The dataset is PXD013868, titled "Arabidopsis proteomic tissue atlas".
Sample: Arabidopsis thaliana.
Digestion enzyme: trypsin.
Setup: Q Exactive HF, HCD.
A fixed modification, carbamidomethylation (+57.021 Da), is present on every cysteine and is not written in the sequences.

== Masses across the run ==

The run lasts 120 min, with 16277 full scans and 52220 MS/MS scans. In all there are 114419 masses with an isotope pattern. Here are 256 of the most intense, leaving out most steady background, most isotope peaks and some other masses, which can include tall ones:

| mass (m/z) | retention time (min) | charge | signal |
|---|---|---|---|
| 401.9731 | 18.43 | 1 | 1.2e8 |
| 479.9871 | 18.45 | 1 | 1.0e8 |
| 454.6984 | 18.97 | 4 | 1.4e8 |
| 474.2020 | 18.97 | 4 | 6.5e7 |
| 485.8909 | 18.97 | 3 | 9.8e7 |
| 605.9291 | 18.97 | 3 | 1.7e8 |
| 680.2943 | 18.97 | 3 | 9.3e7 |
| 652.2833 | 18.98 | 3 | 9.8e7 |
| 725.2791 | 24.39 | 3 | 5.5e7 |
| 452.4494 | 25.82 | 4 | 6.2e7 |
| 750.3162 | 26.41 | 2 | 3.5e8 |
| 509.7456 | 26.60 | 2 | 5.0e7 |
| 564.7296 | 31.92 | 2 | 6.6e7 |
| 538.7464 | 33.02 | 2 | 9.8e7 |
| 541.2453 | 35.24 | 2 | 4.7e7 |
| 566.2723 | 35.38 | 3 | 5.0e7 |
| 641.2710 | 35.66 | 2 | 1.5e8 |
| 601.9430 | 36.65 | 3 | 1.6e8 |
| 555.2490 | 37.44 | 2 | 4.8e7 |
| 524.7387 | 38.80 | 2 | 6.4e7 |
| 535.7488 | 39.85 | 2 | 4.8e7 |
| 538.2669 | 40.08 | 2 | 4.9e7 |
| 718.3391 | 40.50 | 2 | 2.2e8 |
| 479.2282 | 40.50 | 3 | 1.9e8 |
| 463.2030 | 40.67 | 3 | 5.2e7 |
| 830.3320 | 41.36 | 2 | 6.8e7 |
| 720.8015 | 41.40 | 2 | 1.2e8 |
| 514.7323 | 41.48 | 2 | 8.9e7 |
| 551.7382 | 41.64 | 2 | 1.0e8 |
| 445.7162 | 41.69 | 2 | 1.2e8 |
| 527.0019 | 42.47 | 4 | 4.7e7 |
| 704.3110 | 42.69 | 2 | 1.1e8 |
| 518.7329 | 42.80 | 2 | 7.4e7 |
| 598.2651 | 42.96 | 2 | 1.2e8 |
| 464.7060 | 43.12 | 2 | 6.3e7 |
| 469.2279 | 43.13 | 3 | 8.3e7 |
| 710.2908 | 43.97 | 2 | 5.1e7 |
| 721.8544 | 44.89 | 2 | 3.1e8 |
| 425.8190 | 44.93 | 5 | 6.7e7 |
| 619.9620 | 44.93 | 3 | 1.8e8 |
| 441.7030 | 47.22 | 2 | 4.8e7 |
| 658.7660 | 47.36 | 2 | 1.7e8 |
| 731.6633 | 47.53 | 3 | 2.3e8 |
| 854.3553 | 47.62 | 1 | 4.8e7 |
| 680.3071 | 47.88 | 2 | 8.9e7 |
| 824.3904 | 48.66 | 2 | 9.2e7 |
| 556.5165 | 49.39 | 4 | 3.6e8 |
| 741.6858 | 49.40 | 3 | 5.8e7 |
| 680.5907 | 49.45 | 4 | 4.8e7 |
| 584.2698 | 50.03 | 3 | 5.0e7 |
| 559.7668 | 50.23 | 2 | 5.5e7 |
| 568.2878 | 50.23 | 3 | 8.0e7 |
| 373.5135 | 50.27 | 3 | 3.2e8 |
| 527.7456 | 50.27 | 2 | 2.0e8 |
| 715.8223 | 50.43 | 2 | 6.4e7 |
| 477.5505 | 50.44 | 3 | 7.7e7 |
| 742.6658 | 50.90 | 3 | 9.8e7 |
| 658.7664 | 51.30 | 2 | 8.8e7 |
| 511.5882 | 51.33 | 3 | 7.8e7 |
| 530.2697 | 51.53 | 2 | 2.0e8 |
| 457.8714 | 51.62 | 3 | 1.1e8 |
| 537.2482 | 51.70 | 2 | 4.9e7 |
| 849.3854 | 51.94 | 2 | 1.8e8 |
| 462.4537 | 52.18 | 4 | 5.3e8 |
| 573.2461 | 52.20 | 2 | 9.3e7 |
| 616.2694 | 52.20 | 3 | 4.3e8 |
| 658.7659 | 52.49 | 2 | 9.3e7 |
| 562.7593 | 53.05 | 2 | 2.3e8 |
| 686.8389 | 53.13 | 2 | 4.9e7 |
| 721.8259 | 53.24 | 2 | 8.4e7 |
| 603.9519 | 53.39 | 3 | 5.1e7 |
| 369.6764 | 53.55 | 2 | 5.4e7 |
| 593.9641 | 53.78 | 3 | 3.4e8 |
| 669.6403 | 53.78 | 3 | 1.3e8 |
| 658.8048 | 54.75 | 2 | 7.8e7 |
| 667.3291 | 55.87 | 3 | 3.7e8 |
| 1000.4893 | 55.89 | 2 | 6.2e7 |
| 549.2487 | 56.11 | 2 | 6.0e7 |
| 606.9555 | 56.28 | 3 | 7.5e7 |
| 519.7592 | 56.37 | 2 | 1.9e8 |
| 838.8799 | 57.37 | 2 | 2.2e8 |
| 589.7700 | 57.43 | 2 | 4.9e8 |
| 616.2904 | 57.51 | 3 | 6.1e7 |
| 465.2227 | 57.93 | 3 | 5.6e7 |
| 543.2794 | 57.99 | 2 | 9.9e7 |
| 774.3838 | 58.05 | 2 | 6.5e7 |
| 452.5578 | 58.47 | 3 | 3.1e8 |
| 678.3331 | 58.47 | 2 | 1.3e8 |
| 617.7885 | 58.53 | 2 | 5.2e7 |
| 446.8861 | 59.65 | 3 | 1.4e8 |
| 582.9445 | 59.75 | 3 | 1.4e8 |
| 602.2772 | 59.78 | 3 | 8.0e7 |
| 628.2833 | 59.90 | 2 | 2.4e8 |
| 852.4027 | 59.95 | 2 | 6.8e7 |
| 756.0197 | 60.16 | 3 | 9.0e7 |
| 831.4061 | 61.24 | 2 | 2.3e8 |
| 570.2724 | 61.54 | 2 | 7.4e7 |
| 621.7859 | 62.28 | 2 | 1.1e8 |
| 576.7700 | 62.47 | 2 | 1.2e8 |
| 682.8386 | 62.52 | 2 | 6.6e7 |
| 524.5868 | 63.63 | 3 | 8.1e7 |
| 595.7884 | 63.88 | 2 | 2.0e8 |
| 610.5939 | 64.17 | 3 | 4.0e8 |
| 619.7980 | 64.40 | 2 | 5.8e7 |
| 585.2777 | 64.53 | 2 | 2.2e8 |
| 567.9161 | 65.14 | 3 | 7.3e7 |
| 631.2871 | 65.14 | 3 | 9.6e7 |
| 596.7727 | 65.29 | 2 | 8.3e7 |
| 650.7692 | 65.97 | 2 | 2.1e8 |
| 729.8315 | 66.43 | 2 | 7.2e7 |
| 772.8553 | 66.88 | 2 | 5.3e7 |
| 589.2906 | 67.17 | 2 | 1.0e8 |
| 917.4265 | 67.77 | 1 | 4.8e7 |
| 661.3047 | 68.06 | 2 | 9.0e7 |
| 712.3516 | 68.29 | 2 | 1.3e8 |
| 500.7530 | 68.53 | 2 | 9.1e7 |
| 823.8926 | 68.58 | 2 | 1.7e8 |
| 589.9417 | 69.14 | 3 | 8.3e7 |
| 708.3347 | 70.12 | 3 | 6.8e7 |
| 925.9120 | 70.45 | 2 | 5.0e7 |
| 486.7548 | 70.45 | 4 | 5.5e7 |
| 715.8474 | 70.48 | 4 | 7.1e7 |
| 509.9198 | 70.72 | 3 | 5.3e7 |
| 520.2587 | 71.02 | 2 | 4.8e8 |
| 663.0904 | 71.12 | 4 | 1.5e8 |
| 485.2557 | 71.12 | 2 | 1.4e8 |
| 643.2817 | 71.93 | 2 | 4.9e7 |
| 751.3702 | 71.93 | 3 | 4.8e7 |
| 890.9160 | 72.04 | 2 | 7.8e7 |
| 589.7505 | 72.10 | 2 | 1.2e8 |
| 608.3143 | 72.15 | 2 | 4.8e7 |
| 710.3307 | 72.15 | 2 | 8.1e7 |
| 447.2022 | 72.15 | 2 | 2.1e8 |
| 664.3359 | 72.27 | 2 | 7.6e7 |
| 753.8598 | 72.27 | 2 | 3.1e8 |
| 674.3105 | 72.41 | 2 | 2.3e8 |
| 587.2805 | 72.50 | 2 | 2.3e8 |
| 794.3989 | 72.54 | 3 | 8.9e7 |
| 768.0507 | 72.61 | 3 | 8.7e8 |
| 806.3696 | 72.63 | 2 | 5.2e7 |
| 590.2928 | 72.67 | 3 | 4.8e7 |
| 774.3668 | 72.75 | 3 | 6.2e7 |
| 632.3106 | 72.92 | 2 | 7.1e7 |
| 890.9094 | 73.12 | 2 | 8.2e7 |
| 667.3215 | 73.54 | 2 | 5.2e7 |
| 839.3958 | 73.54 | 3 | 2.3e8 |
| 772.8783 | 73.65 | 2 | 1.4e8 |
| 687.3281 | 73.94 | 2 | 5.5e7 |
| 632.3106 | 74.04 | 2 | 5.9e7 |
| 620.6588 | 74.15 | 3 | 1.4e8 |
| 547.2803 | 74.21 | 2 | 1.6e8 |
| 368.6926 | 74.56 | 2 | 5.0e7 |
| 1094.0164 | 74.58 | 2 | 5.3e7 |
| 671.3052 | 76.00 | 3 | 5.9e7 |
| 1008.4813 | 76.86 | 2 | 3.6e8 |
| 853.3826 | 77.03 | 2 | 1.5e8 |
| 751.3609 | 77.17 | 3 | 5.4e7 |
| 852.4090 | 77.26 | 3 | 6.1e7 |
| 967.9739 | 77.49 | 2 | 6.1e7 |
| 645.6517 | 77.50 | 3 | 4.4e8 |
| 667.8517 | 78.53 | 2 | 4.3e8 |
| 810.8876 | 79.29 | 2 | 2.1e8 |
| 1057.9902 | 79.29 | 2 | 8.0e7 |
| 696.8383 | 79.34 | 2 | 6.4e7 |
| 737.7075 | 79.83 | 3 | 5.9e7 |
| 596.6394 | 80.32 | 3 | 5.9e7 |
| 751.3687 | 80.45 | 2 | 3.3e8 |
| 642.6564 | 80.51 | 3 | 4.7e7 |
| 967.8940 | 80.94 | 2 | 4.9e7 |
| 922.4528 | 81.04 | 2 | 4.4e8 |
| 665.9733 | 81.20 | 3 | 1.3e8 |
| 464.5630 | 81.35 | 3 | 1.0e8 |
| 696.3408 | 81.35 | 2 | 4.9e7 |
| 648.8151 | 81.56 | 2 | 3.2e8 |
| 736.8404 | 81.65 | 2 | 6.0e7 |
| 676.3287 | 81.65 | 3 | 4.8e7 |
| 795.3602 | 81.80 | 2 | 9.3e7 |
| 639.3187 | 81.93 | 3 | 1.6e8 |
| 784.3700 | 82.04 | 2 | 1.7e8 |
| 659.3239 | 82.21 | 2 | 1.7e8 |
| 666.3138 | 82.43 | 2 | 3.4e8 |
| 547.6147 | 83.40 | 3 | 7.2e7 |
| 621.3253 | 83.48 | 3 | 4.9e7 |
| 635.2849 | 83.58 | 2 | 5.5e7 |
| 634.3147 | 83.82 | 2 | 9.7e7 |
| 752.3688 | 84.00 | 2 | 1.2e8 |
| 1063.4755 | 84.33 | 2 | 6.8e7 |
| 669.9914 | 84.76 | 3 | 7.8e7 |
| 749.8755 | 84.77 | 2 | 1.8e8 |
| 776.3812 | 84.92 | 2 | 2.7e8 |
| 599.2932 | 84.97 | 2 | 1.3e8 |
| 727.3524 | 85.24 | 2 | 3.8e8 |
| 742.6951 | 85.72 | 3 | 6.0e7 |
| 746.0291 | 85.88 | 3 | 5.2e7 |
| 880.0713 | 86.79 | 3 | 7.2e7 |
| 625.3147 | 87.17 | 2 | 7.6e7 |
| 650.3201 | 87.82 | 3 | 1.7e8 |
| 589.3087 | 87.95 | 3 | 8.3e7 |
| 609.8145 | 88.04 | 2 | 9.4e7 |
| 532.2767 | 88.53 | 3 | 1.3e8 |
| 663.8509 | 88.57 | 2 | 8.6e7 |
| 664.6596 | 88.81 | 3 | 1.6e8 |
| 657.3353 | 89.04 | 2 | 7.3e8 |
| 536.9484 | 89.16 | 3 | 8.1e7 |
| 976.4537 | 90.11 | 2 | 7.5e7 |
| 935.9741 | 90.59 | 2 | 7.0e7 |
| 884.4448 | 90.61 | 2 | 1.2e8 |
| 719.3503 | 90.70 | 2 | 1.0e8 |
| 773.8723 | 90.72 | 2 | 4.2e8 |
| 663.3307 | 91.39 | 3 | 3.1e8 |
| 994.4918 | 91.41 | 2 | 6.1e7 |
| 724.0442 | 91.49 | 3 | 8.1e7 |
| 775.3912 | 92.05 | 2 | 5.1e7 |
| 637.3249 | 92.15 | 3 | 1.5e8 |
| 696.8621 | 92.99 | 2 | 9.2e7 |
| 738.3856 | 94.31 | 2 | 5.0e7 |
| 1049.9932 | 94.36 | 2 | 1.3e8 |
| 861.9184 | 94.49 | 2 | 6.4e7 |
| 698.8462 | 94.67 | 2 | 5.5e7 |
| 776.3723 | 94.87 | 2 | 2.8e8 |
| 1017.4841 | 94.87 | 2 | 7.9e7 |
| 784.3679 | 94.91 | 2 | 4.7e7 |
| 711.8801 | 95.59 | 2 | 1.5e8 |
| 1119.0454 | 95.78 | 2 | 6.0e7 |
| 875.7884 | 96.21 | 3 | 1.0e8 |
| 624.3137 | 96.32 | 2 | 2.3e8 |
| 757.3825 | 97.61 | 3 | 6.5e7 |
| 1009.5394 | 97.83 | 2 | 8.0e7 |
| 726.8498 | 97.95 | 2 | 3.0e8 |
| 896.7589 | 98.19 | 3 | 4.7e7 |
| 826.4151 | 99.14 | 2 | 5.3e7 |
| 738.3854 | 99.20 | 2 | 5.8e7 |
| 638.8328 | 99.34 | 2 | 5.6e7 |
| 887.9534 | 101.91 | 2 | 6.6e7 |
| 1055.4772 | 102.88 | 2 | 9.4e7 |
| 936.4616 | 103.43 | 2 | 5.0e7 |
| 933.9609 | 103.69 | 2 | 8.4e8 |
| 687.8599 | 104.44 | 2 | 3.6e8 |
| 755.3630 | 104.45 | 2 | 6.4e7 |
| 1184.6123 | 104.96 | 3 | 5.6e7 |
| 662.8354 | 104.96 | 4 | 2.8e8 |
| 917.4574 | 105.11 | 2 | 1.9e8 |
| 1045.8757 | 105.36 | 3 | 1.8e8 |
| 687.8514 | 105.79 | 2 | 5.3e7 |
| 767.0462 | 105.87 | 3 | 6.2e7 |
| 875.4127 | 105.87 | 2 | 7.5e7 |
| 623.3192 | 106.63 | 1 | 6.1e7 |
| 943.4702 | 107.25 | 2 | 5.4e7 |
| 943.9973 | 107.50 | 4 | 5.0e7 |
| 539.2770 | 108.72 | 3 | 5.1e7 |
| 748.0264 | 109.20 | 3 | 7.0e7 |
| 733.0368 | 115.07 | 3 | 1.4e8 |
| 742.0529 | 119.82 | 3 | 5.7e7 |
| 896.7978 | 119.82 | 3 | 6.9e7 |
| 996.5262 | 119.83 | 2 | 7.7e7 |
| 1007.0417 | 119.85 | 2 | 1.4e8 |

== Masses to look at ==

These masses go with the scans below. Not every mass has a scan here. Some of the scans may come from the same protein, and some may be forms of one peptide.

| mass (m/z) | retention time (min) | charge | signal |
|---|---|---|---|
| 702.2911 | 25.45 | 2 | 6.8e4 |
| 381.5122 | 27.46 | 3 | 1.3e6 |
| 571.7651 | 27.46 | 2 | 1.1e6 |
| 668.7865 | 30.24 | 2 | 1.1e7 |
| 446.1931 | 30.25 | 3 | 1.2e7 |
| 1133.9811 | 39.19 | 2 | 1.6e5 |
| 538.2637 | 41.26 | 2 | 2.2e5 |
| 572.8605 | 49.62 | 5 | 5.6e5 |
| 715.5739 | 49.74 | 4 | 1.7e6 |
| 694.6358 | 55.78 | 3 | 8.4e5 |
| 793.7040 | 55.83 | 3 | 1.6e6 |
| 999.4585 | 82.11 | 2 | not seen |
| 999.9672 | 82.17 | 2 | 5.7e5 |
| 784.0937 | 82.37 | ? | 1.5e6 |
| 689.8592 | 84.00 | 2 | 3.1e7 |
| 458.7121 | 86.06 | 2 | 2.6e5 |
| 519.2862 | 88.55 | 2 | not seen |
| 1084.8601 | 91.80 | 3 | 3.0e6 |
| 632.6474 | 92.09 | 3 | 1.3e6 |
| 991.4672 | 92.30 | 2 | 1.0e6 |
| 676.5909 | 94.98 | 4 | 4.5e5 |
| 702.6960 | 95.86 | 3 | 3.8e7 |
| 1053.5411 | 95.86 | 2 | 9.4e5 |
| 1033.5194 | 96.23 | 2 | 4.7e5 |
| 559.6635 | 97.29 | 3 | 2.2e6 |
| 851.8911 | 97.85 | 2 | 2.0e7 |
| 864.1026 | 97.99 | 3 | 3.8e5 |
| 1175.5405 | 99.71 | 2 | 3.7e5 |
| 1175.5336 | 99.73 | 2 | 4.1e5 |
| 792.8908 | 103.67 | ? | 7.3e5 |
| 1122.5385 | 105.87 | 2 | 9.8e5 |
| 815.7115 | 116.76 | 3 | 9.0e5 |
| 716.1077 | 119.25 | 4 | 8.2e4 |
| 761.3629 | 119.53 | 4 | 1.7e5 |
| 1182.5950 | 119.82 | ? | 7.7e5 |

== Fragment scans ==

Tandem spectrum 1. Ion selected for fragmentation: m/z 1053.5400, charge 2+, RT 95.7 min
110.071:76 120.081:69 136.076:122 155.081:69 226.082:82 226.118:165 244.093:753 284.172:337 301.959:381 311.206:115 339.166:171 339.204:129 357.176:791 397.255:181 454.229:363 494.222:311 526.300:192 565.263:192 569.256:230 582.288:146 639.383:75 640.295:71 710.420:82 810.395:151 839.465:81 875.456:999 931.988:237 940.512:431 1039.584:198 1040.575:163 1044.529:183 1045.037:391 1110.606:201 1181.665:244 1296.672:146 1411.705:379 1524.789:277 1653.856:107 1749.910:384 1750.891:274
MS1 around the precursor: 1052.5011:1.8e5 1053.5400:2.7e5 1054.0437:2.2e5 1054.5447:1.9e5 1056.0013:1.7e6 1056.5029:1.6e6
Annotated peaks:
y2 +HK 284.172
y3 +L 397.255
y4 +E 526.300
y5 +L 639.383
y6 +A 710.420
y7 +E 839.465
y8 +T 940.512
y9 +V 1039.584
y10 +A 1110.606
y11 +A 1181.665
y12 +D 1296.672
y13 +D 1411.705
y14 +L 1524.789
y17 +PGA 1749.910
y17^2 875.456
y18^2 +L 931.988
b2 +QD 244.093
b3 +L 357.176
b4 +P 454.229
b6 +GA 582.288
b8 +LD 810.395
b2-H2O 226.082
b3-H2O 339.166
b5-NH3 494.222
b6-NH3 565.263
prec-H2O^2 1044.529
prec-NH3^2 1045.037
PG internal 155.081
PGA internal 226.118
LPGA internal 339.204
PGALDD internal 569.256
imm. H 110.071
Potential peptides:
1. QDLPGALDDAAVTEALELHK (prob. 0.99)

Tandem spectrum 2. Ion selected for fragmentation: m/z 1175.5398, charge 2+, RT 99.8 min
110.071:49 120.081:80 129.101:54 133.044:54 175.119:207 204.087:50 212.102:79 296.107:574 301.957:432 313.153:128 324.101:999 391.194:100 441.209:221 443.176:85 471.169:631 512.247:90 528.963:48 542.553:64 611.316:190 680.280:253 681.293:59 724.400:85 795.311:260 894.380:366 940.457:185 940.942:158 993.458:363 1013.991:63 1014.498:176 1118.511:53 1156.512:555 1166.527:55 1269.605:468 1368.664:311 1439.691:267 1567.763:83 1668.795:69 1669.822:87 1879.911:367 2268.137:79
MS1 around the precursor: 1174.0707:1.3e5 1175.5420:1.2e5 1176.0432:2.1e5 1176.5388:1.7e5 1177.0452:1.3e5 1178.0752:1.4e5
Annotated peaks:
y1 +R 175.119
y3 +TD 391.194
y6 +SSD 680.280
y7 +D 795.311
y8 +V 894.380
y9 +V 993.458
y10 +Y 1156.512
y11 +I 1269.605
y12 +V 1368.664
y13 +A 1439.691
y14 +Q 1567.763
y15 +T 1668.795
y17 +PN 1879.911
y17^2 940.457
y18^2 +F 1013.991
b2 +CY 324.101
b3 +F 471.169
a1 133.044
a2 296.107
a3 443.176
prec-H2O^2 1166.527
PN internal 212.102
PNT internal 313.153
PNTQ internal 441.209
PNTQA internal 512.247
PNTQAV internal 611.316
imm. F 120.081
Potential peptides:
1. CYFPNTQAVIYVVDSSDTDR (prob. 0.99)

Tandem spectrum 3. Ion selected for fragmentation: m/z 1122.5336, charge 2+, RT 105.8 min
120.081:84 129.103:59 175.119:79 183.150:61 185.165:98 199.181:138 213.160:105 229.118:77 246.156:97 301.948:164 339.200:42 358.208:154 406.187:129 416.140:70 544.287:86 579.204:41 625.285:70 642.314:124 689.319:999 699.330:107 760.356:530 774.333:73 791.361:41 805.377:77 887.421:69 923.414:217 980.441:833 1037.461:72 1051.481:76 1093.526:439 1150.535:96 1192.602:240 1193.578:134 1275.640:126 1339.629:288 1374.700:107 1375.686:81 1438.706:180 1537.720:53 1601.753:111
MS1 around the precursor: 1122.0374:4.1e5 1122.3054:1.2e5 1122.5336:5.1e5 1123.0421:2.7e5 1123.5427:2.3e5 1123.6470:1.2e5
Annotated peaks:
y1 +R 175.119
y2 +A 246.156
y3 +C 406.187
y5 +PW 689.319
y6 +A 760.356
y7 +Y 923.414
y8 +G 980.441
y9 +L 1093.526
y10 +V 1192.602
y11 +M[Oxidation] 1339.629
y12 +V 1438.706
y13 +Y 1601.753
b6 642.314
b7 +Y 805.377
b9 +VM[Oxidation] 1051.481
b10 +V 1150.535
y12-CH4SO 1374.700
b6-NH3 625.285
b8-NH3 887.421
b14-NH3 1537.720
a2 199.181
VL-CO internal 185.165
VL internal 213.160
ID internal 229.118
DGNE internal 416.140
Potential peptides:
1. LIDGNEYVM[Oxidation]VLGYAPWCAR at M+1 (prob. 0.99)

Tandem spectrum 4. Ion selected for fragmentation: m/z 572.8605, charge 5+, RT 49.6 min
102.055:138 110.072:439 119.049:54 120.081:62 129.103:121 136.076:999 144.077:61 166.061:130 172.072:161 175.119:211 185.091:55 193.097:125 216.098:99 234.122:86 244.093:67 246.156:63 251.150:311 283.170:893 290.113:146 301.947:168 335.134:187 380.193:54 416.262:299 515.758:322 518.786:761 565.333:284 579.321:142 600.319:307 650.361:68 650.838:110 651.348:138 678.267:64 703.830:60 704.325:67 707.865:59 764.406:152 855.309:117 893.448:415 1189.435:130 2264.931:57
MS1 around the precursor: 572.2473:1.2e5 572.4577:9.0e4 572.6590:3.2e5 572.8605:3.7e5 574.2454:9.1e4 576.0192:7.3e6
Annotated peaks:
y1 +R 175.119
y4 +PHR 565.333
y4^2 283.170
y9^2 518.786
y10^2 +Y 600.319
y11^2 +T 650.838
y12^2 +N 707.865
b2 +NG 172.072
b3 +Y 335.134
b10 1189.435
b12-H2O^2 678.267
a2 144.077
PS internal 185.091
NT internal 216.098
imm. E 102.055
imm. H 110.072
imm. Y 136.076
Potential peptides:
1. NGYSDEHQEEPSANTYGSVIDPHRR at M+2 (prob. 0.85)

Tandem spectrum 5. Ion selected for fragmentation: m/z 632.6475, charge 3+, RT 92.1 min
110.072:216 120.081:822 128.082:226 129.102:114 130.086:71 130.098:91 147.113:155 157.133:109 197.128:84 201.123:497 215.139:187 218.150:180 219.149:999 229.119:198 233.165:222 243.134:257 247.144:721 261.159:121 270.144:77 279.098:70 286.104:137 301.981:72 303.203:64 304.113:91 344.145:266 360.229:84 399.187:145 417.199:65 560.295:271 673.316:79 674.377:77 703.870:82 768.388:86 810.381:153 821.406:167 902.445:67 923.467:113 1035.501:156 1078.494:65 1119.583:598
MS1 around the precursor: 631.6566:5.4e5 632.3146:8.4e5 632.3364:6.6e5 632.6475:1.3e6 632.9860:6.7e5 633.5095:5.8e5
Annotated peaks:
y1 +K 147.113
y2 +A 218.150
y11^2 674.377
b7 902.445
y1-H2O 129.102
y1-NH3 130.086
y2-NH3 201.123
imm. F 120.081
Potential peptides:
1. [Acetyl]-M[Oxidation]EETKPKRTNEEFAK (prob. 0.45)

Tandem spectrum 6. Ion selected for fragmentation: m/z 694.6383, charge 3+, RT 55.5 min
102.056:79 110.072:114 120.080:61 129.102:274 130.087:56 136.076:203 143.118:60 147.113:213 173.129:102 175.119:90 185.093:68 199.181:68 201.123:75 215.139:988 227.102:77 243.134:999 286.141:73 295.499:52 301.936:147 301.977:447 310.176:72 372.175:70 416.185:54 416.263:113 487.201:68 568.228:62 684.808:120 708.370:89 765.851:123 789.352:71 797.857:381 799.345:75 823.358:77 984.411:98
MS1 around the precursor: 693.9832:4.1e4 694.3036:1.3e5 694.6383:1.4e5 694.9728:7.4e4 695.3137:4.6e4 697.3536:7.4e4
Annotated peaks:
y1 +K 147.113
y4 +NCM[Oxidation] 568.228
y12^2 684.808
y14^2 +PE 797.857
y17^2 +EED 984.411
b2 +IE 243.134
b3 +E 372.175
b4 +D 487.201
y1-H2O 129.102
y1-NH3 130.087
y14-CH4SO^2 765.851
y14-NH3^2 789.352
a2 215.139
PE internal 227.102
imm. E 102.056
imm. H 110.072
imm. F 120.080
Potential peptides:
1. IEEDPEGSGTTHLFNCM[Oxidation]K at M+1 (prob. 0.90)

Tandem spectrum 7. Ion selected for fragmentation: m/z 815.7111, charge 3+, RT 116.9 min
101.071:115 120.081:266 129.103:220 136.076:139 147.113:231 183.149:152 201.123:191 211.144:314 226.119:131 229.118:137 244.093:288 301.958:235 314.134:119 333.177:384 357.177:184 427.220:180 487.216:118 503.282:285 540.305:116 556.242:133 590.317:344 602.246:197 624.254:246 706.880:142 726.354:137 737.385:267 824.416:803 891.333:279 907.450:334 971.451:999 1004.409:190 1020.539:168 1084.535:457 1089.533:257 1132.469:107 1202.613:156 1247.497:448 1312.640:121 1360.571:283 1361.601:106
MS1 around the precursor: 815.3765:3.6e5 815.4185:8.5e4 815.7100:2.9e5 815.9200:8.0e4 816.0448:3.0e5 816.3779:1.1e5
Annotated peaks:
y1 +K 147.113
y3 +GE 333.177
y5 +GL 503.282
y6 +S 590.317
y7 +F 737.385
y8 +S 824.416
y9 +M[Oxidation] 971.451
y10 +I 1084.535
y12 +DL 1312.640
b4 487.216
b5 +D 602.246
b8 +SSD 891.333
b9 +L 1004.409
b10 +Q 1132.469
b11 +D 1247.497
b11^2 624.254
b12 +L 1360.571
y1-H2O 129.103
y9-CH4SO 907.450
y10-CH4SO 1020.539
b2-H2O 226.119
DL-CO internal 201.123
DL internal 229.118
NE internal 244.093
DLQ internal 357.177
imm. Q 101.071
imm. F 120.081
Potential peptides:
1. DKNEDSSDLQDLIM[Oxidation]SFSGLGEK at M+1 (prob. 0.99)

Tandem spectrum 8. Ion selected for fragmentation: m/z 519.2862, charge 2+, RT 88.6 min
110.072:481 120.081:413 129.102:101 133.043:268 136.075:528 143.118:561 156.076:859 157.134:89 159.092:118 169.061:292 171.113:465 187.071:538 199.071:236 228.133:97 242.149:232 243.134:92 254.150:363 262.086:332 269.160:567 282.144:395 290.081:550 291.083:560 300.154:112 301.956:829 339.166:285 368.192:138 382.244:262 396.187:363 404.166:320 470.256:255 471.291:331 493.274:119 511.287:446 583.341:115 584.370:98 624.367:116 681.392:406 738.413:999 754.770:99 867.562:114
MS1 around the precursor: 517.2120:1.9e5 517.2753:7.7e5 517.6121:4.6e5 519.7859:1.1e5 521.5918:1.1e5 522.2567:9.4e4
Annotated peaks:
y1 +H 156.076
y2 +L 269.160
y3 +L 382.244
y4 +E 511.287
y5 +L 624.367
y6 +G 681.392
y7 +G 738.413
b2 +EG 187.071
b3 +L 300.154
y4-H2O 493.274
b2-H2O 169.061
b3-H2O 282.144
b4-H2O 339.166
b5-H2O 396.187
GL-CO internal 143.118
GL internal 171.113
GLG internal 228.133
LE internal 243.134
imm. H 110.072
Potential peptides:
1. EGLGGLELLH (prob. 0.99)

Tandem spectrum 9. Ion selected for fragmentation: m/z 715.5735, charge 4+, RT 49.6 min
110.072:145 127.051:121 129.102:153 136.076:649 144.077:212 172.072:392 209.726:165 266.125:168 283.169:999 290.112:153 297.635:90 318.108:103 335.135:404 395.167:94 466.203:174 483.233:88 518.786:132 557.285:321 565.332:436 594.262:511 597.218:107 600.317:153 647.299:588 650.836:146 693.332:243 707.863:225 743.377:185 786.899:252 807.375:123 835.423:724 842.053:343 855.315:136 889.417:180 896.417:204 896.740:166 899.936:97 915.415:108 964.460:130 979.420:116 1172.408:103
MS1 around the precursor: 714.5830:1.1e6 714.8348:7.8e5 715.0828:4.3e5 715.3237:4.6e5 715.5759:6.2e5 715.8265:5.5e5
Annotated peaks:
y4 565.332
y4^2 283.169
y9^2 518.786
y10^2 +Y 600.317
y11^2 +T 650.836
y12^2 +N 707.863
y13^2 +A 743.377
y14^2 +S 786.899
y15^2 +P 835.423
y15^3 557.285
y17^2 +EE 964.460
y22^3 842.053
y24^3 +GY 915.415
b2 +NG 172.072
b3 +Y 335.135
b3-NH3 318.108
b10-NH3 1172.408
a2 144.077
HQ internal 266.125
EHQ internal 395.167
imm. H 110.072
imm. Y 136.076
Potential peptides:
1. NGYSDEHQEEPSANTYGSVIDPHRR at M+1 (prob. 0.95)

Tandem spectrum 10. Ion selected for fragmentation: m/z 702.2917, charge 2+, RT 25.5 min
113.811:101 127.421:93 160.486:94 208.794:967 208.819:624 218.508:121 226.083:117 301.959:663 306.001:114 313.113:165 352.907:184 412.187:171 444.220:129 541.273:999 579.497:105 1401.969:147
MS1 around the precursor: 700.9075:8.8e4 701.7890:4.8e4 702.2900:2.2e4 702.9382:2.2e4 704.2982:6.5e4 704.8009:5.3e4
Annotated peaks:
y4 444.220
y5 +P 541.273
b2-H2O 226.083
b3-H2O 313.113
b4-H2O 412.187
Potential peptides:
1. ENSVDDSDPPGDR at M+1 (prob. 0.60)

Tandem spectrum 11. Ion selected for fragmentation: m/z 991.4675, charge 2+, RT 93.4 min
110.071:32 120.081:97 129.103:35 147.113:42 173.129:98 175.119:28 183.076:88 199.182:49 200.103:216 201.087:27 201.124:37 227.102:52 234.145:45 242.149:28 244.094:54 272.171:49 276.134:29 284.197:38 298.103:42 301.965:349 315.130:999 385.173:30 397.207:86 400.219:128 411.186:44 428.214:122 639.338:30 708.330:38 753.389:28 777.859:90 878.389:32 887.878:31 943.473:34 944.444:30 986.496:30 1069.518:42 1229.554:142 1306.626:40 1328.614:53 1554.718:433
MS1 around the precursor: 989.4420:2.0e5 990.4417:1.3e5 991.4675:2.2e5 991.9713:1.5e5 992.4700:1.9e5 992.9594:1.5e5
Annotated peaks:
y1 +K 147.113
y2 +S 234.145
y3 +Y 397.207
y5 +LE 639.338
y9 1069.518
y10 +C 1229.554
y11 +V 1328.614
y13 +PE 1554.718
y13^2 777.859
b2 +AQ 200.103
b3 +D 315.130
b4 +L 428.214
y1-H2O 129.103
b2-NH3 183.076
b3-NH3 298.103
b4-NH3 411.186
a4 400.219
PE internal 227.102
QD internal 244.094
Potential peptides:
1. AQDLPEVCGEIMLEYSK (prob. 0.99)

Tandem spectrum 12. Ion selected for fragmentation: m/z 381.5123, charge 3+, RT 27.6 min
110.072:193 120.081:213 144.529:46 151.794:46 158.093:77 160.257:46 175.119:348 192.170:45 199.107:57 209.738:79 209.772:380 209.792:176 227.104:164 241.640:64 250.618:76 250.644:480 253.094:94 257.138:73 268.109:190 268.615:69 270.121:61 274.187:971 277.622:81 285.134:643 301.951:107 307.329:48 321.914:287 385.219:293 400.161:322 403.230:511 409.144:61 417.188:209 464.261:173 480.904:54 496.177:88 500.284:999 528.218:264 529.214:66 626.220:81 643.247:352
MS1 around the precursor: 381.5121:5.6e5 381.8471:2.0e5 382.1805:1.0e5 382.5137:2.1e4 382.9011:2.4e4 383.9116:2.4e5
Annotated peaks:
y1 +R 175.119
y2 +V 274.187
y3 +E 403.230
y4 +P 500.284
y4^2 250.644
b2 +FH 285.134
b3 +D 400.161
b4 +Q 528.218
b5 +D 643.247
y1-NH3 158.093
y3-H2O 385.219
y4-H2O^2 241.640
b5-NH3 626.220
a2 257.138
PE-CO internal 199.107
PE internal 227.104
HD internal 253.094
HDQD internal 496.177
imm. H 110.072
imm. F 120.081
Potential peptides:
1. FHDQDPEVR (prob. 0.99)

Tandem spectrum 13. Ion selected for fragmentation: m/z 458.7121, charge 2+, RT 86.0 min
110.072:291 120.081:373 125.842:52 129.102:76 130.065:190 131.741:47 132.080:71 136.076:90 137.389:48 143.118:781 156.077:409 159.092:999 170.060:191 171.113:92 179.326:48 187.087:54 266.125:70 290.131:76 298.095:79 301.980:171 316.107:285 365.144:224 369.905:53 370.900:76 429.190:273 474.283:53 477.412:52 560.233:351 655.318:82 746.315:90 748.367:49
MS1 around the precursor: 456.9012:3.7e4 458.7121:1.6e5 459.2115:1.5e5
Annotated peaks:
y1 +H 156.077
y2 +C 316.107
y3 +L 429.190
y4 +M 560.233
y5 +W 746.315
b2 +GL 171.113
y2-H2O 298.095
a2 143.118
imm. H 110.072
imm. W 159.092
Potential peptides:
1. GLWMLCH (prob. 0.99)

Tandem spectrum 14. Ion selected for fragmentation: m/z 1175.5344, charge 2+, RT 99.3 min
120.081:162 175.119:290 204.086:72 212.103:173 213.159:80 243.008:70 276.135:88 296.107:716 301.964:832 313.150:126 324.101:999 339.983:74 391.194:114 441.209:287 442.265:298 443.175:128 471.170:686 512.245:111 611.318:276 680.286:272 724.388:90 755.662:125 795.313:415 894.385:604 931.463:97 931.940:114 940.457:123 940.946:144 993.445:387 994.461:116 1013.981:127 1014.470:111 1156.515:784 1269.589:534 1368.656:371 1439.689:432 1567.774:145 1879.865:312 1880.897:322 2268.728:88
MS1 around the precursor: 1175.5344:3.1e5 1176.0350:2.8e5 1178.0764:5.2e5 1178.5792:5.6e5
Same precursor as scan 2. Recurring here: scan 2's y9, y10, y11, y12, y13, y14, y17^2 and y18^2.
Annotated peaks:
y1 +R 175.119
y3 +TD 391.194
y6 +SSD 680.286
y7 +D 795.313
y8 +V 894.385
y9 +V 993.445
y10 +Y 1156.515
y11 +I 1269.589
y12 +V 1368.656
y13 +A 1439.689
y14 +Q 1567.774
y17^2 +PNT 940.457
y18^2 +F 1013.981
b2 +CY 324.101
b3 +F 471.170
y17-H2O^2 931.463
y17-NH3^2 931.940
a2 296.107
a3 443.175
PN internal 212.103
VI internal 213.159
PNT internal 313.150
PNTQ internal 441.209
PNTQA internal 512.245
PNTQAV internal 611.318
imm. F 120.081
Potential peptides:
1. CYFPNTQAVIYVVDSSDTDR (prob. 0.99)

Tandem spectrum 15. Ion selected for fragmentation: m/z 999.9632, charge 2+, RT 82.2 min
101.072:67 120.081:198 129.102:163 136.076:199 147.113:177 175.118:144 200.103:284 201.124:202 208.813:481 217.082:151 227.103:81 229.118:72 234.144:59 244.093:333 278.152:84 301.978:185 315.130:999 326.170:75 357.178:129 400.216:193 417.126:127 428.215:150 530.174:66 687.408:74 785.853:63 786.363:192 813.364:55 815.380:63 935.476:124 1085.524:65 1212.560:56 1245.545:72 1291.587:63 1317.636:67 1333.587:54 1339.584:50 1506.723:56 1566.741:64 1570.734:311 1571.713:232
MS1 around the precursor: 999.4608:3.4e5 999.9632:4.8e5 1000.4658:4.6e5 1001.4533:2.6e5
Annotated peaks:
y1 +K 147.113
y2 +S 234.144
y6 786.363
y9 +GEI 1085.524
y10 +C 1245.545
y13 +PEV 1570.734
y13^2 785.853
b2 +AQ 200.103
b3 +D 315.130
b4 +L 428.215
b11 1212.560
y1-H2O 129.102
y13-CH4SO 1506.723
a4 400.216
DL-CO internal 201.124
PE internal 227.103
DL internal 229.118
QD internal 244.093
DLP internal 326.170
QDL internal 357.178
imm. Q 101.072
imm. Y 136.076
Potential peptides:
1. AQDLPEVCGEIM[Oxidation]LEYSK at M+1 (prob. 0.99)

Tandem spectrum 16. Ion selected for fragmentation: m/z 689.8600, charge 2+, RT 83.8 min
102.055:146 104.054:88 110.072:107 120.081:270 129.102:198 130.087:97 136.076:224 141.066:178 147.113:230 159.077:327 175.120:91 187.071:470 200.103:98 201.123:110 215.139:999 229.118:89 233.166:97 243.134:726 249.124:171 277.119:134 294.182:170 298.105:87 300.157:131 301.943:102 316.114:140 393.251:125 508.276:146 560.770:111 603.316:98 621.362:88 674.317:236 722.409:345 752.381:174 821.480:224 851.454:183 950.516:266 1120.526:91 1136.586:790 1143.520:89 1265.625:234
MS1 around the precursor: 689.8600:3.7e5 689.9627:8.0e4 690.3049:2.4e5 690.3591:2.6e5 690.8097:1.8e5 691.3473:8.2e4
Annotated peaks:
y1 +K 147.113
y3 +FV 393.251
y4 +D 508.276
y5 +L 621.362
y6 +T 722.409
y7 +V 821.480
y8 +E 950.516
y10 +GE 1136.586
y11 +E 1265.625
b2 +IE 243.134
b3 +G 300.157
y1-H2O 129.102
y1-NH3 130.087
a2 215.139
EG-CO internal 159.077
EG internal 187.071
VT internal 201.123
EV internal 229.118
EGE-H2O internal 298.105
EGE internal 316.114
imm. E 102.055
imm. F 120.081
Potential peptides:
1. IEGEEVTLDFVK (prob. 0.99)

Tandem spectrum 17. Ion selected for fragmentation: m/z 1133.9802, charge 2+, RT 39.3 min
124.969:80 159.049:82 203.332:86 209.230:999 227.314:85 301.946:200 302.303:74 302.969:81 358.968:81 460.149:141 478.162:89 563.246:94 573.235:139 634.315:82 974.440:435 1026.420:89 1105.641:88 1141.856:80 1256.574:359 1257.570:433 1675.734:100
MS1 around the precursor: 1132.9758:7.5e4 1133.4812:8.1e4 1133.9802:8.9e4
Annotated peaks:
y6 634.315
y9 +PEN 974.440
y12 +PGQ 1256.574
b4 478.162
b4-H2O 460.149
b5-H2O 573.235
y12+i 1257.570
Potential peptides:
1. CSETISDSEPGQPENGTEAEK at M+2 (prob. 0.60)

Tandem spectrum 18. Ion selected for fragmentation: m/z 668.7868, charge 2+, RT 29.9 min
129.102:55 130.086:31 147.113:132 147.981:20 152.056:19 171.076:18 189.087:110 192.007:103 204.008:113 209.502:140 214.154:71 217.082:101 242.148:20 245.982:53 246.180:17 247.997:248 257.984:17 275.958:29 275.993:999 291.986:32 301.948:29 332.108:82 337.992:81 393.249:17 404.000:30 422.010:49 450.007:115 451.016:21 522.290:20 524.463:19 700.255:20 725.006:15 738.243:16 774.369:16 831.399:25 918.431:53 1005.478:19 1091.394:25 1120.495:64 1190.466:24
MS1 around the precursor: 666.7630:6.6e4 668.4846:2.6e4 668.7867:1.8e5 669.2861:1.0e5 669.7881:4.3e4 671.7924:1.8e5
Annotated peaks:
y1 +K 147.113
y2 +V 246.180
y3 +F 393.249
y4 +E 522.290
y6 +HD 774.369
y7 +G 831.399
y8 +S 918.431
y9 +S 1005.478
y10 +D 1120.495
b2 +SE 217.082
b3 +D 332.108
b7 700.255
b10 +DEF 1091.394
b11 +V 1190.466
y1-H2O 129.102
y1-NH3 130.086
a2 189.087
Potential peptides:
1. SEDSSGHDEFVK (prob. 0.99)

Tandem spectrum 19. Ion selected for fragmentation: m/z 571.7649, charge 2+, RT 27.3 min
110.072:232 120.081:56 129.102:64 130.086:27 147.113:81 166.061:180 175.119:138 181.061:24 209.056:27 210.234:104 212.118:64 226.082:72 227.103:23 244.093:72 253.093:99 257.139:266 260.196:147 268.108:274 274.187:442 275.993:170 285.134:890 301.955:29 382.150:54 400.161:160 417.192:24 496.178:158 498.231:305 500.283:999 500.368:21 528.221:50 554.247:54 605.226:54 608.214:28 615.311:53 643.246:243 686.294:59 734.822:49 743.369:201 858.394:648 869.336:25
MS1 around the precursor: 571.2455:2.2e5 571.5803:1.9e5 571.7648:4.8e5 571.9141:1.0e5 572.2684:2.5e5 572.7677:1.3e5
Same neutral mass as scan 12, in a different charge state and at about the same time. Shared peaks include scan 12's b2, b3, b4, b5, y1, y2 and y4.
Annotated peaks:
y1 +R 175.119
y2 +V 274.187
y4 +PE 500.283
y5 +D 615.311
y6 +Q 743.369
y7 +D 858.394
y8^2 +H 498.231
b2 +FH 285.134
b3 +D 400.161
b4 +Q 528.221
b5 +D 643.246
b7 +PE 869.336
b3-H2O 382.150
a2 257.139
PE internal 227.103
DQ internal 244.093
HD internal 253.093
HDQD internal 496.178
imm. H 110.072
imm. F 120.081
Potential peptides:
1. FHDQDPEVR (prob. 0.99)

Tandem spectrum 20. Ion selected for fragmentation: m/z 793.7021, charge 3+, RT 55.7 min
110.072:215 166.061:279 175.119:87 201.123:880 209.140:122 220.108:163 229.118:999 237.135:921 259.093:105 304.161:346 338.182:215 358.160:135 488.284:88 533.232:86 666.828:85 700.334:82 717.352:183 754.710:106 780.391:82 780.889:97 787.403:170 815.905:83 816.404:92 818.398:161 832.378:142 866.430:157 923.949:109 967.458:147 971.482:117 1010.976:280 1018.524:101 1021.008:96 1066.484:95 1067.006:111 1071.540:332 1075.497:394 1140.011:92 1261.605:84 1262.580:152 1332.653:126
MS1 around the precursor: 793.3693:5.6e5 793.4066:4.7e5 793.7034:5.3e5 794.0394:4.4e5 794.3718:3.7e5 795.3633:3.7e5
Annotated peaks:
y1 +R 175.119
y2 +E 304.161
y4 +ND 533.232
y6 +AI 717.352
y7 +D 832.378
y11 1261.605
y12 +A 1332.653
y12^2 666.828
y14^2 +NI 780.391
y15^2 +A 815.905
y16^2 +T 866.430
y17^2 +D 923.949
y18^2 +S 967.458
y19^2 +S 1010.976
y20^2 +E 1075.497
y21^2 +E 1140.011
b2 +VE 229.118
b3 +E 358.160
y6-NH3 700.334
y20-H2O^2 1066.484
a2 201.123
EE internal 259.093
y14^2+i 780.889
y15^2+i 816.404
Potential peptides:
1. VEESSDTANIASDKVDAINDER at M+1 (prob. 0.99)

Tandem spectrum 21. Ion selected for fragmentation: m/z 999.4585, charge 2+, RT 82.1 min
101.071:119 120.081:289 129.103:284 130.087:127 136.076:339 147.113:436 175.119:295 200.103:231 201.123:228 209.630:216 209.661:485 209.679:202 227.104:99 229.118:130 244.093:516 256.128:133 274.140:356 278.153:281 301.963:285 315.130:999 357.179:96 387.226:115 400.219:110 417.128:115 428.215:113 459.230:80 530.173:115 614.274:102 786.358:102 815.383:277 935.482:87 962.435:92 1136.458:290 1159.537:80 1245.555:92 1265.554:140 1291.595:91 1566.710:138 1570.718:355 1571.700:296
Against scan 11, this peptide measures about 15.98 Da heavier. Recurring here: that scan's b2, b3, b4 and y1. Moved by the same mass: scan 11's y10 to 1245.555, y13 to 1570.718.
Annotated peaks:
y1 +K 147.113
y6 786.358
y10 1245.555
y13 +PEV 1570.718
b2 +AQ 200.103
b3 +D 315.130
b4 +L 428.215
y1-H2O 129.103
y1-NH3 130.087
y10-H2O^2 614.274
a4 400.219
QDL internal 357.179
imm. Q 101.071
imm. Y 136.076
Potential peptides:
1. AQDLPEVCGEIM[Oxidation]LEYSK (prob. 0.90)

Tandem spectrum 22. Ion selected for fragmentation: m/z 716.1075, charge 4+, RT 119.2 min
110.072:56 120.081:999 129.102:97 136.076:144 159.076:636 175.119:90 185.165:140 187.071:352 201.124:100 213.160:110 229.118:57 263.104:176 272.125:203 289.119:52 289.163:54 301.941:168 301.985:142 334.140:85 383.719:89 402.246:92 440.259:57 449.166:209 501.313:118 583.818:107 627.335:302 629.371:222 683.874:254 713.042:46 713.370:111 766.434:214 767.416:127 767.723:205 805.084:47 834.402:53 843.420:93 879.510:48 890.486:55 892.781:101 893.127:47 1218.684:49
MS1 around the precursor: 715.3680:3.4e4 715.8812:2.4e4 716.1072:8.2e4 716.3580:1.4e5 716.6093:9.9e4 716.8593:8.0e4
Annotated peaks:
y1 +R 175.119
y2 +N 289.163
y3 +L 402.246
y4 +V 501.313
y5 +Q 629.371
y6 +H 766.434
y6^2 383.719
y7 +L 879.510
y7^2 440.259
y10^2 +ASE 583.818
y11^2 +S 627.335
y12^2 +I 683.874
y19^3 713.042
y21^3 +LY 805.084
y22^3 +D 843.420
b2 +DA 187.071
b3 +F 334.140
b4 +D 449.166
a2 159.076
VL-CO internal 185.165
IS internal 201.124
VL internal 213.160
DL internal 229.118
FD internal 263.104
imm. H 110.072
imm. F 120.081
imm. Y 136.076
Potential peptides:
1. DAFDLYDQDKNGLISASELHQVLNR (prob. 0.99)

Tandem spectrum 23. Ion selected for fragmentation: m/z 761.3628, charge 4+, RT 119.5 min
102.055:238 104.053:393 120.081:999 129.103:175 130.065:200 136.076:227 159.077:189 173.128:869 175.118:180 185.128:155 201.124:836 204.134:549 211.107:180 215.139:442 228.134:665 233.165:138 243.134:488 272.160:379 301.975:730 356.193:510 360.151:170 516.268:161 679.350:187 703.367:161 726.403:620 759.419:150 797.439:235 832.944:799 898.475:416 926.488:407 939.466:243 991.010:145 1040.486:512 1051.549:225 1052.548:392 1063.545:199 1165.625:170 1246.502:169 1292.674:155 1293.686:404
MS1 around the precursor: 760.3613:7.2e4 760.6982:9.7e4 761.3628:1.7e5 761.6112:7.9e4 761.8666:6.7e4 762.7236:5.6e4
Annotated peaks:
y1 +R 175.118
y4 +FGH 516.268
y6 +PL 726.403
y7 +A 797.439
y8 +E 926.488
y9 +H 1063.545
y13^2 759.419
y14^2 +F 832.944
y15^2 +M 898.475
y17^2 +NA 991.010
b2 +AS 159.077
b4 +SN 360.151
b12 1246.502
imm. E 102.055
imm. M 104.053
imm. F 120.081
Potential peptides:
1. ASSNPMTNEENAMFLDILHEAPLFGHR at M+1 (prob. 0.90)

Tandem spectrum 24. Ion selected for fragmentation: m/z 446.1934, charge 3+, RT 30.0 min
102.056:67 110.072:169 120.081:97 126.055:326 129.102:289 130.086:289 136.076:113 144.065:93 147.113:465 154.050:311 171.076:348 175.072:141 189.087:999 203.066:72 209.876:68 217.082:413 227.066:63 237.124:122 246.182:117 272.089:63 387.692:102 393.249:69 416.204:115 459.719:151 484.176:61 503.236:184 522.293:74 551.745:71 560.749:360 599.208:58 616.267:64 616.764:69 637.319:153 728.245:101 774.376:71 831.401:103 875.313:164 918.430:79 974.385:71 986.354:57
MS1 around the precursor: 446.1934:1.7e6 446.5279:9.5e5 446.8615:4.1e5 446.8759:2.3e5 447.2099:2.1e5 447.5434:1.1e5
The same neutral mass as scan 18, in a different charge state and at about the same time. Shared peaks include that scan's b2, y1, y2, y3, y4, y6, y7 and y8.
Annotated peaks:
y1 +K 147.113
y2 +V 246.182
y3 +F 393.249
y4 +E 522.293
y5 +D 637.319
y6 +H 774.376
y6^2 387.692
y7 +G 831.401
y7^2 416.204
y8 +S 918.430
y8^2 459.719
y9^2 +S 503.236
y10^2 +D 560.749
b2 +SE 217.082
y1-H2O 129.102
y1-NH3 130.086
y10-H2O^2 551.745
y11-H2O^2 616.267
a2 189.087
SS internal 175.072
DS internal 203.066
imm. E 102.056
imm. H 110.072
imm. F 120.081
y11-H2O^2+i 616.764
Potential peptides:
1. SEDSSGHDEFVK (prob. 0.99)

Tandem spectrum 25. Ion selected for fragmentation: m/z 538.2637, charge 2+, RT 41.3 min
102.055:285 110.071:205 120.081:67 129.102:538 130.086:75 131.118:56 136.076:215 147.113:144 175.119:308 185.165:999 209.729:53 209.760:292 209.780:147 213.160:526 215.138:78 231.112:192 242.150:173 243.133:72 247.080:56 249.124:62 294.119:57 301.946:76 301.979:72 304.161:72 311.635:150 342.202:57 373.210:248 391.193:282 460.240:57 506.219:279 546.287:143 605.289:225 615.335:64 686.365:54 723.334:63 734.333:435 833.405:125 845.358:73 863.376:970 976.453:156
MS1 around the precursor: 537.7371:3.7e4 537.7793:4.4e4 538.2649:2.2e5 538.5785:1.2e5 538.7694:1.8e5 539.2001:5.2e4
Annotated peaks:
y1 +R 175.119
y3 +TD 391.193
y4 +D 506.219
y5 +V 605.289
y6 +E 734.333
y7 +E 863.376
y8 +L 976.453
b2 +VL 213.160
b3 +E 342.202
y7-H2O 845.358
a2 185.165
LE-CO internal 215.138
LE internal 243.133
imm. E 102.055
Potential peptides:
1. VLEEVDTDR (prob. 0.90)

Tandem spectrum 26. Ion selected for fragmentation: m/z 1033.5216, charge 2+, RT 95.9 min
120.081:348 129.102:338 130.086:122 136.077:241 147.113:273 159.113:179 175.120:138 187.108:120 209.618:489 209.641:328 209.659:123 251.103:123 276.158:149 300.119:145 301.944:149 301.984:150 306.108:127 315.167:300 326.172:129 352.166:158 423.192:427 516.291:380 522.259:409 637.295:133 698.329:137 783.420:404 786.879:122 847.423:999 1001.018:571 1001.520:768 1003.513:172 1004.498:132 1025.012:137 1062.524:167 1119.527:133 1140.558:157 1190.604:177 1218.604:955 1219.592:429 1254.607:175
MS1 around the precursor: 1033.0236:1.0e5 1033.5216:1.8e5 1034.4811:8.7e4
Annotated peaks:
y1 +K 147.113
y2 +E 276.158
y3 +M[Oxidation] 423.192
y4 +V 522.259
y5 +D 637.295
y7 +PL 847.423
y9 +GV 1003.513
y10 +H 1140.558
y11 +N 1254.607
b3 +FGF 352.166
b6 +FQA 698.329
b9 +INH 1062.524
b10 +G 1119.527
b11 +V 1218.604
y1-H2O 129.102
y1-NH3 130.086
y7-CH4SO 783.420
a11 1190.604
prec-CH4SO^2 1001.018
PLD internal 326.172
imm. F 120.081
prec-CH4SO^2+i 1001.520
Potential peptides:
1. FGFFQAINHGVPLDVM[Oxidation]EK at M+1 (prob. 0.99)

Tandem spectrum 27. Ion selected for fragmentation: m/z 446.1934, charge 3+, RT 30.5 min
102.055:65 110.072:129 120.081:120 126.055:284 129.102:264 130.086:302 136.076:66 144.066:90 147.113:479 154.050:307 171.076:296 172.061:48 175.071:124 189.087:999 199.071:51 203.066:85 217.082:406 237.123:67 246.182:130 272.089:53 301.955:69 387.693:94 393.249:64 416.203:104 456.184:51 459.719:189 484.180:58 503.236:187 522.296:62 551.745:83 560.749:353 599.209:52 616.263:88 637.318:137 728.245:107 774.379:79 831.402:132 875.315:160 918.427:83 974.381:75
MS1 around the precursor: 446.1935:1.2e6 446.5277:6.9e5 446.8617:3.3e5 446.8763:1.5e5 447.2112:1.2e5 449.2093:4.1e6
The same precursor as scan 24. Recurring here: that scan's y6, y6^2, y7, y7^2, y8, y8^2, y9^2 and y10^2.
Annotated peaks:
y1 +K 147.113
y2 +V 246.182
y3 +F 393.249
y4 +E 522.296
y5 +D 637.318
y6 +H 774.379
y6^2 387.693
y7 +G 831.402
y7^2 416.203
y8 +S 918.427
y8^2 459.719
y9^2 +S 503.236
y10^2 +D 560.749
b2 +SE 217.082
y1-H2O 129.102
y1-NH3 130.086
y10-H2O^2 551.745
y11-H2O^2 616.263
b2-H2O 199.071
a2 189.087
SS internal 175.071
DS internal 203.066
imm. E 102.055
imm. H 110.072
imm. F 120.081
Potential peptides:
1. SEDSSGHDEFVK (prob. 0.99)

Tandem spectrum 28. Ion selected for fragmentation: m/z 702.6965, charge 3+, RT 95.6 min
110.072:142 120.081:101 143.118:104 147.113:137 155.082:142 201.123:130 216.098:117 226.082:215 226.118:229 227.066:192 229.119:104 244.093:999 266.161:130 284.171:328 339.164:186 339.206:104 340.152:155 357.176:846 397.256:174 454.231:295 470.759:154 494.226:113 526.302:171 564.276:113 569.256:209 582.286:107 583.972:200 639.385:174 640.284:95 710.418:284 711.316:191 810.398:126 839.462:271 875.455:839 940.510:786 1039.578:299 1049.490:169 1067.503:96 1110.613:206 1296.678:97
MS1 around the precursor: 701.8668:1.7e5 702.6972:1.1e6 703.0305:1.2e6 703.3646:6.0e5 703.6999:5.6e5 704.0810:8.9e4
Same neutral mass as scan 1, at another charge and at about the same time. The peaks in common include scan 1's y5, y6, y7, y8, y9, y10, y12 and y17^2.
Annotated peaks:
y1 +K 147.113
y2 +H 284.171
y3 +L 397.256
y4 +E 526.302
y5 +L 639.385
y6 +A 710.418
y7 +E 839.462
y8 +T 940.510
y8^2 470.759
y9 +V 1039.578
y10 +A 1110.613
y12 +DA 1296.678
y17^2 875.455
y17^3 583.972
b2 +QD 244.093
b3 +L 357.176
b4 +P 454.231
b6 +GA 582.286
b8 +LD 810.398
b11 +DAA 1067.503
y2-H2O 266.161
b2-H2O 226.082
b2-NH3 227.066
b3-H2O 339.164
b3-NH3 340.152
b5-NH3 494.226
b6-H2O 564.276
b11-H2O 1049.490
a2 216.098
PG internal 155.082
VT internal 201.123
PGA internal 226.118
DL internal 229.119
PGALDD internal 569.256
imm. H 110.072
Potential peptides:
1. QDLPGALDDAAVTEALELHK (prob. 0.99)

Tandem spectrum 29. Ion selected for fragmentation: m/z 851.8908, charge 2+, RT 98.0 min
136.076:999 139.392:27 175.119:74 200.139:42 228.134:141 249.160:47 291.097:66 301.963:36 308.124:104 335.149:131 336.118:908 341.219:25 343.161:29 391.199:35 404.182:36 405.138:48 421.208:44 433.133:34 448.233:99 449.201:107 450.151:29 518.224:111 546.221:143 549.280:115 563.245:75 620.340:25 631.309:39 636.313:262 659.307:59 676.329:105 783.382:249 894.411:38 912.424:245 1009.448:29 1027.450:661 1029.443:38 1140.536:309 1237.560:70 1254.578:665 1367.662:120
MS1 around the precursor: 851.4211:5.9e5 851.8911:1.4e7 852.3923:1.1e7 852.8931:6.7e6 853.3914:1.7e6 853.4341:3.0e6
Annotated peaks:
y1 +R 175.119
y2 +C 335.149
y3 +L 448.233
y4 +T 549.280
y5 +S 636.313
y6 +F 783.382
y7 +E 912.424
y8 +D 1027.450
y9 +L 1140.536
y10 +N 1254.578
y11 +I 1367.662
b3 +DGY 336.118
b4 +I 449.201
b5 +N 563.245
b6 +L 676.329
y7-H2O 894.411
y8-H2O 1009.448
b5-NH3 546.221
b6-NH3 659.307
a3 308.124
a4 421.208
IN-CO internal 200.139
IN internal 228.134
INL internal 341.219
NLD internal 343.161
YIN internal 391.199
imm. Y 136.076
Potential peptides:
1. DGYINLDEFSTLCR (prob. 0.99)

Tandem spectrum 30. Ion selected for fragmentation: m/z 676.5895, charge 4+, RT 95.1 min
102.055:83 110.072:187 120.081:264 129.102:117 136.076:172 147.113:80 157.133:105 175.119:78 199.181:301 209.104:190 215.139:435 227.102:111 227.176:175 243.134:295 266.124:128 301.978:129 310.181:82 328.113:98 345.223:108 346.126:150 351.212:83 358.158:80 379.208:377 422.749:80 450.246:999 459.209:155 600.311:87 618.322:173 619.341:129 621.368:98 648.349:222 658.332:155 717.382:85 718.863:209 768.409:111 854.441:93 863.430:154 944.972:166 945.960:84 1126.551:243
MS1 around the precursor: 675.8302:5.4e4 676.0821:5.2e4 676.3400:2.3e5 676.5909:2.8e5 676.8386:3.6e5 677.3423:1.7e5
Annotated peaks: nothing assigned
Potential peptides: no peptide assigned

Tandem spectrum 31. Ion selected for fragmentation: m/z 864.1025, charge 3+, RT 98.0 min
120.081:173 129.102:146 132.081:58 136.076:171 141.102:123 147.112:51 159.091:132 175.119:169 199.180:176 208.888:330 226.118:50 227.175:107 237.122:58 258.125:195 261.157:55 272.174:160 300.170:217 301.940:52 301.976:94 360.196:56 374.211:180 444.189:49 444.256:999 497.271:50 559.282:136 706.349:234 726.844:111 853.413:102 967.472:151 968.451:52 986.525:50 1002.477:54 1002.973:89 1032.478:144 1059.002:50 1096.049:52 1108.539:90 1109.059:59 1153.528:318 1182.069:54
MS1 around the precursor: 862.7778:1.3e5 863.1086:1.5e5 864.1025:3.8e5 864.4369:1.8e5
Annotated peaks:
y1 +K 147.112
y2 +N 261.157
y17^2 1002.477
y18^2 +L 1059.002
y19^2 +V 1108.539
y20^2 +M[Oxidation] 1182.069
b2 +LL 227.175
b3 +M[Oxidation] 374.211
y1-H2O 129.102
y12-NH3^2 726.844
a2 199.180
imm. Y 136.076
y17^2+i 1002.973
Potential peptides:
1. LLM[Oxidation]VLSNIGYCKDELASELYNK at M+1 (prob. 0.90)

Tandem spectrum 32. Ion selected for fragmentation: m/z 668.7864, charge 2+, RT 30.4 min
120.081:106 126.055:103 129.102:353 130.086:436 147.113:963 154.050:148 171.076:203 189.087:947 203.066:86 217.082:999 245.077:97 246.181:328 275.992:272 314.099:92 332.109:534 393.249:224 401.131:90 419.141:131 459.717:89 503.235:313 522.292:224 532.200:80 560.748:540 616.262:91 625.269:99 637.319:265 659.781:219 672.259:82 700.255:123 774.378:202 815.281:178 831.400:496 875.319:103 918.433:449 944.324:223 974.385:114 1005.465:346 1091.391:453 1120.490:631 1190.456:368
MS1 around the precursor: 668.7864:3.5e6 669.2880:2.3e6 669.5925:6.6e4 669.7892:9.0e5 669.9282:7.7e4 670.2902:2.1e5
Same neutral mass as scan 24, at another charge and at about the same time. Recurring here: scan 24's y4, y5, y6, y7, y8, y8^2, y9^2 and y10^2.
Annotated peaks:
y1 +K 147.113
y2 +V 246.181
y3 +F 393.249
y4 +E 522.292
y5 +D 637.319
y6 +H 774.378
y7 +G 831.400
y8 +S 918.433
y8^2 459.717
y9 +S 1005.465
y9^2 503.235
y10 +D 1120.490
y10^2 560.748
y11^2 +E 625.269
b2 +SE 217.082
b3 +D 332.109
b4 +S 419.141
b7 +SGH 700.255
b8 +D 815.281
b9 +E 944.324
b10 +F 1091.391
b11 +V 1190.456
y1-H2O 129.102
y1-NH3 130.086
y11-H2O^2 616.262
b3-H2O 314.099
b4-H2O 401.131
a2 189.087
a7 672.259
prec-H2O^2 659.781
DS internal 203.066
ED internal 245.077
imm. F 120.081
Potential peptides:
1. SEDSSGHDEFVK (prob. 0.99)

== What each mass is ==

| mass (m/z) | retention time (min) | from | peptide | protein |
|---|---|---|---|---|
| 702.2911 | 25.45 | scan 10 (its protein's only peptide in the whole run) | ENSVDDSDPPGDR at M+1 (uncertain) | hypothetical protein (A0A7G2F231), if the peptide is right (rests on one peptide) |
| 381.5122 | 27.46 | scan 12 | FHDQDPEVR | GSL-OH |
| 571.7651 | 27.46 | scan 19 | FHDQDPEVR | GSL-OH |
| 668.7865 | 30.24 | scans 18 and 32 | SEDSSGHDEFVK | PDIL1-6 |
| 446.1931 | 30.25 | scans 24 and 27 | SEDSSGHDEFVK | PDIL1-6 |
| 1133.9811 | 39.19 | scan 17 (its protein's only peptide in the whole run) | CSETISDSEPGQPENGTEAEK at M+2 (uncertain) | PFP, if the peptide is right (rests on one peptide) |
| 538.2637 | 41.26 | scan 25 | VLEEVDTDR | CML27 |
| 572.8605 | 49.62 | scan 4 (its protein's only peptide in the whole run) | NGYSDEHQEEPSANTYGSVIDPHRR at M+2 | SEC5A (rests on one peptide) |
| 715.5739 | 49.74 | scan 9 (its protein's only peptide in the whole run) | NGYSDEHQEEPSANTYGSVIDPHRR at M+1 | SEC5A (rests on one peptide) |
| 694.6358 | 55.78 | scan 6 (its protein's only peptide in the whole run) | IEEDPEGSGTTHLFNCM[Oxidation]K at M+1 | SEC5A (rests on one peptide) |
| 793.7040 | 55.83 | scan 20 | VEESSDTANIASDKVDAINDER at M+1 | PAH1 |
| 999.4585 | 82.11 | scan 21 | AQDLPEVCGEIM[Oxidation]LEYSK | GSL-OH |
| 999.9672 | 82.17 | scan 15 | AQDLPEVCGEIM[Oxidation]LEYSK at M+1 | GSL-OH |
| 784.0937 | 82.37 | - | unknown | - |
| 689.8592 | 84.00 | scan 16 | IEGEEVTLDFVK | PAPP5 |
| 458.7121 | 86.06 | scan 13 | GLWMLCH | GSL-OH |
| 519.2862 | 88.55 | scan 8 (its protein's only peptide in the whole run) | EGLGGLELLH | hypothetical protein (A0A178UDG0) (rests on one peptide) |
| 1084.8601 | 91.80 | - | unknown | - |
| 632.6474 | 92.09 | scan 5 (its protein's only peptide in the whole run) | [Acetyl]-M[Oxidation]EETKPKRTNEEFAK (only a guess) | hypothetical protein (A0A7G2E7V2), if the peptide is right (rests on one peptide) |
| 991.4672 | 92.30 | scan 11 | AQDLPEVCGEIMLEYSK | GSL-OH |
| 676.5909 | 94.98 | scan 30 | unknown | - |
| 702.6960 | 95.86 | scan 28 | QDLPGALDDAAVTEALELHK | ARF3 |
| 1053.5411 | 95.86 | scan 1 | QDLPGALDDAAVTEALELHK | ARF3 |
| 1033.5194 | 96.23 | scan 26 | FGFFQAINHGVPLDVM[Oxidation]EK at M+1 | GSL-OH |
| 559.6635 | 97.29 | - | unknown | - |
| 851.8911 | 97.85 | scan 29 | DGYINLDEFSTLCR | CML27 |
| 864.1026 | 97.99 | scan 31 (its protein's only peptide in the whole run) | LLM[Oxidation]VLSNIGYCKDELASELYNK at M+1 | SEC5A (rests on one peptide) |
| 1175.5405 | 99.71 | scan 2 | CYFPNTQAVIYVVDSSDTDR | ARF3 |
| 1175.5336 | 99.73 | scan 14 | CYFPNTQAVIYVVDSSDTDR | ARF3 |
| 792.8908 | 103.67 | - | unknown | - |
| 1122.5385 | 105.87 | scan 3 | LIDGNEYVM[Oxidation]VLGYAPWCAR at M+1 | PDIL1-6 |
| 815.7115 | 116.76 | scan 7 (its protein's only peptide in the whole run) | DKNEDSSDLQDLIM[Oxidation]SFSGLGEK at M+1 | SEC5A (rests on one peptide) |
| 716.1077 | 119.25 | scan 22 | DAFDLYDQDKNGLISASELHQVLNR | CML27 |
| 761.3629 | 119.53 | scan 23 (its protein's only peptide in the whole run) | ASSNPMTNEENAMFLDILHEAPLFGHR at M+1 | FIP1 (rests on one peptide) |
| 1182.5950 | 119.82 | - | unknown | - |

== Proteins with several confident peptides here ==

- Scans 1, 2, 14 and 28: 2 peptides of ADP-ribosylation factor 3 (ARF3, P40940). These scans cover residues 80-99 and 128-147 of its 182 residues.
- Scans 3, 18, 24, 27 and 32: 2 peptides of Protein disulfide isomerase-like 1-6 (PDIL1-6, Q66GQ3). These scans cover residues 88-106 and 212-223 of its 534 residues.
- Scans 4, 6, 7, 9 and 31: 4 peptides of Exocyst complex component SEC5A (SEC5A, Q8S3U9). These scans cover residues 296-313, 767-813 and 823-844 of its 1090 residues.
- Scans 11, 12, 13, 15, 19, 21 and 26: 4 peptides of Probable 2-oxoacid dependent dioxygenase (GSL-OH, Q9SKK4). These scans cover residues 84-101, 109-117, 160-176 and 208-214 of its 359 residues.
- Scans 22, 25 and 29: 3 peptides of Probable calcium-binding protein CML27 (CML27, Q9LE22). These scans cover residues 63-85 and 95-119 of its 170 residues.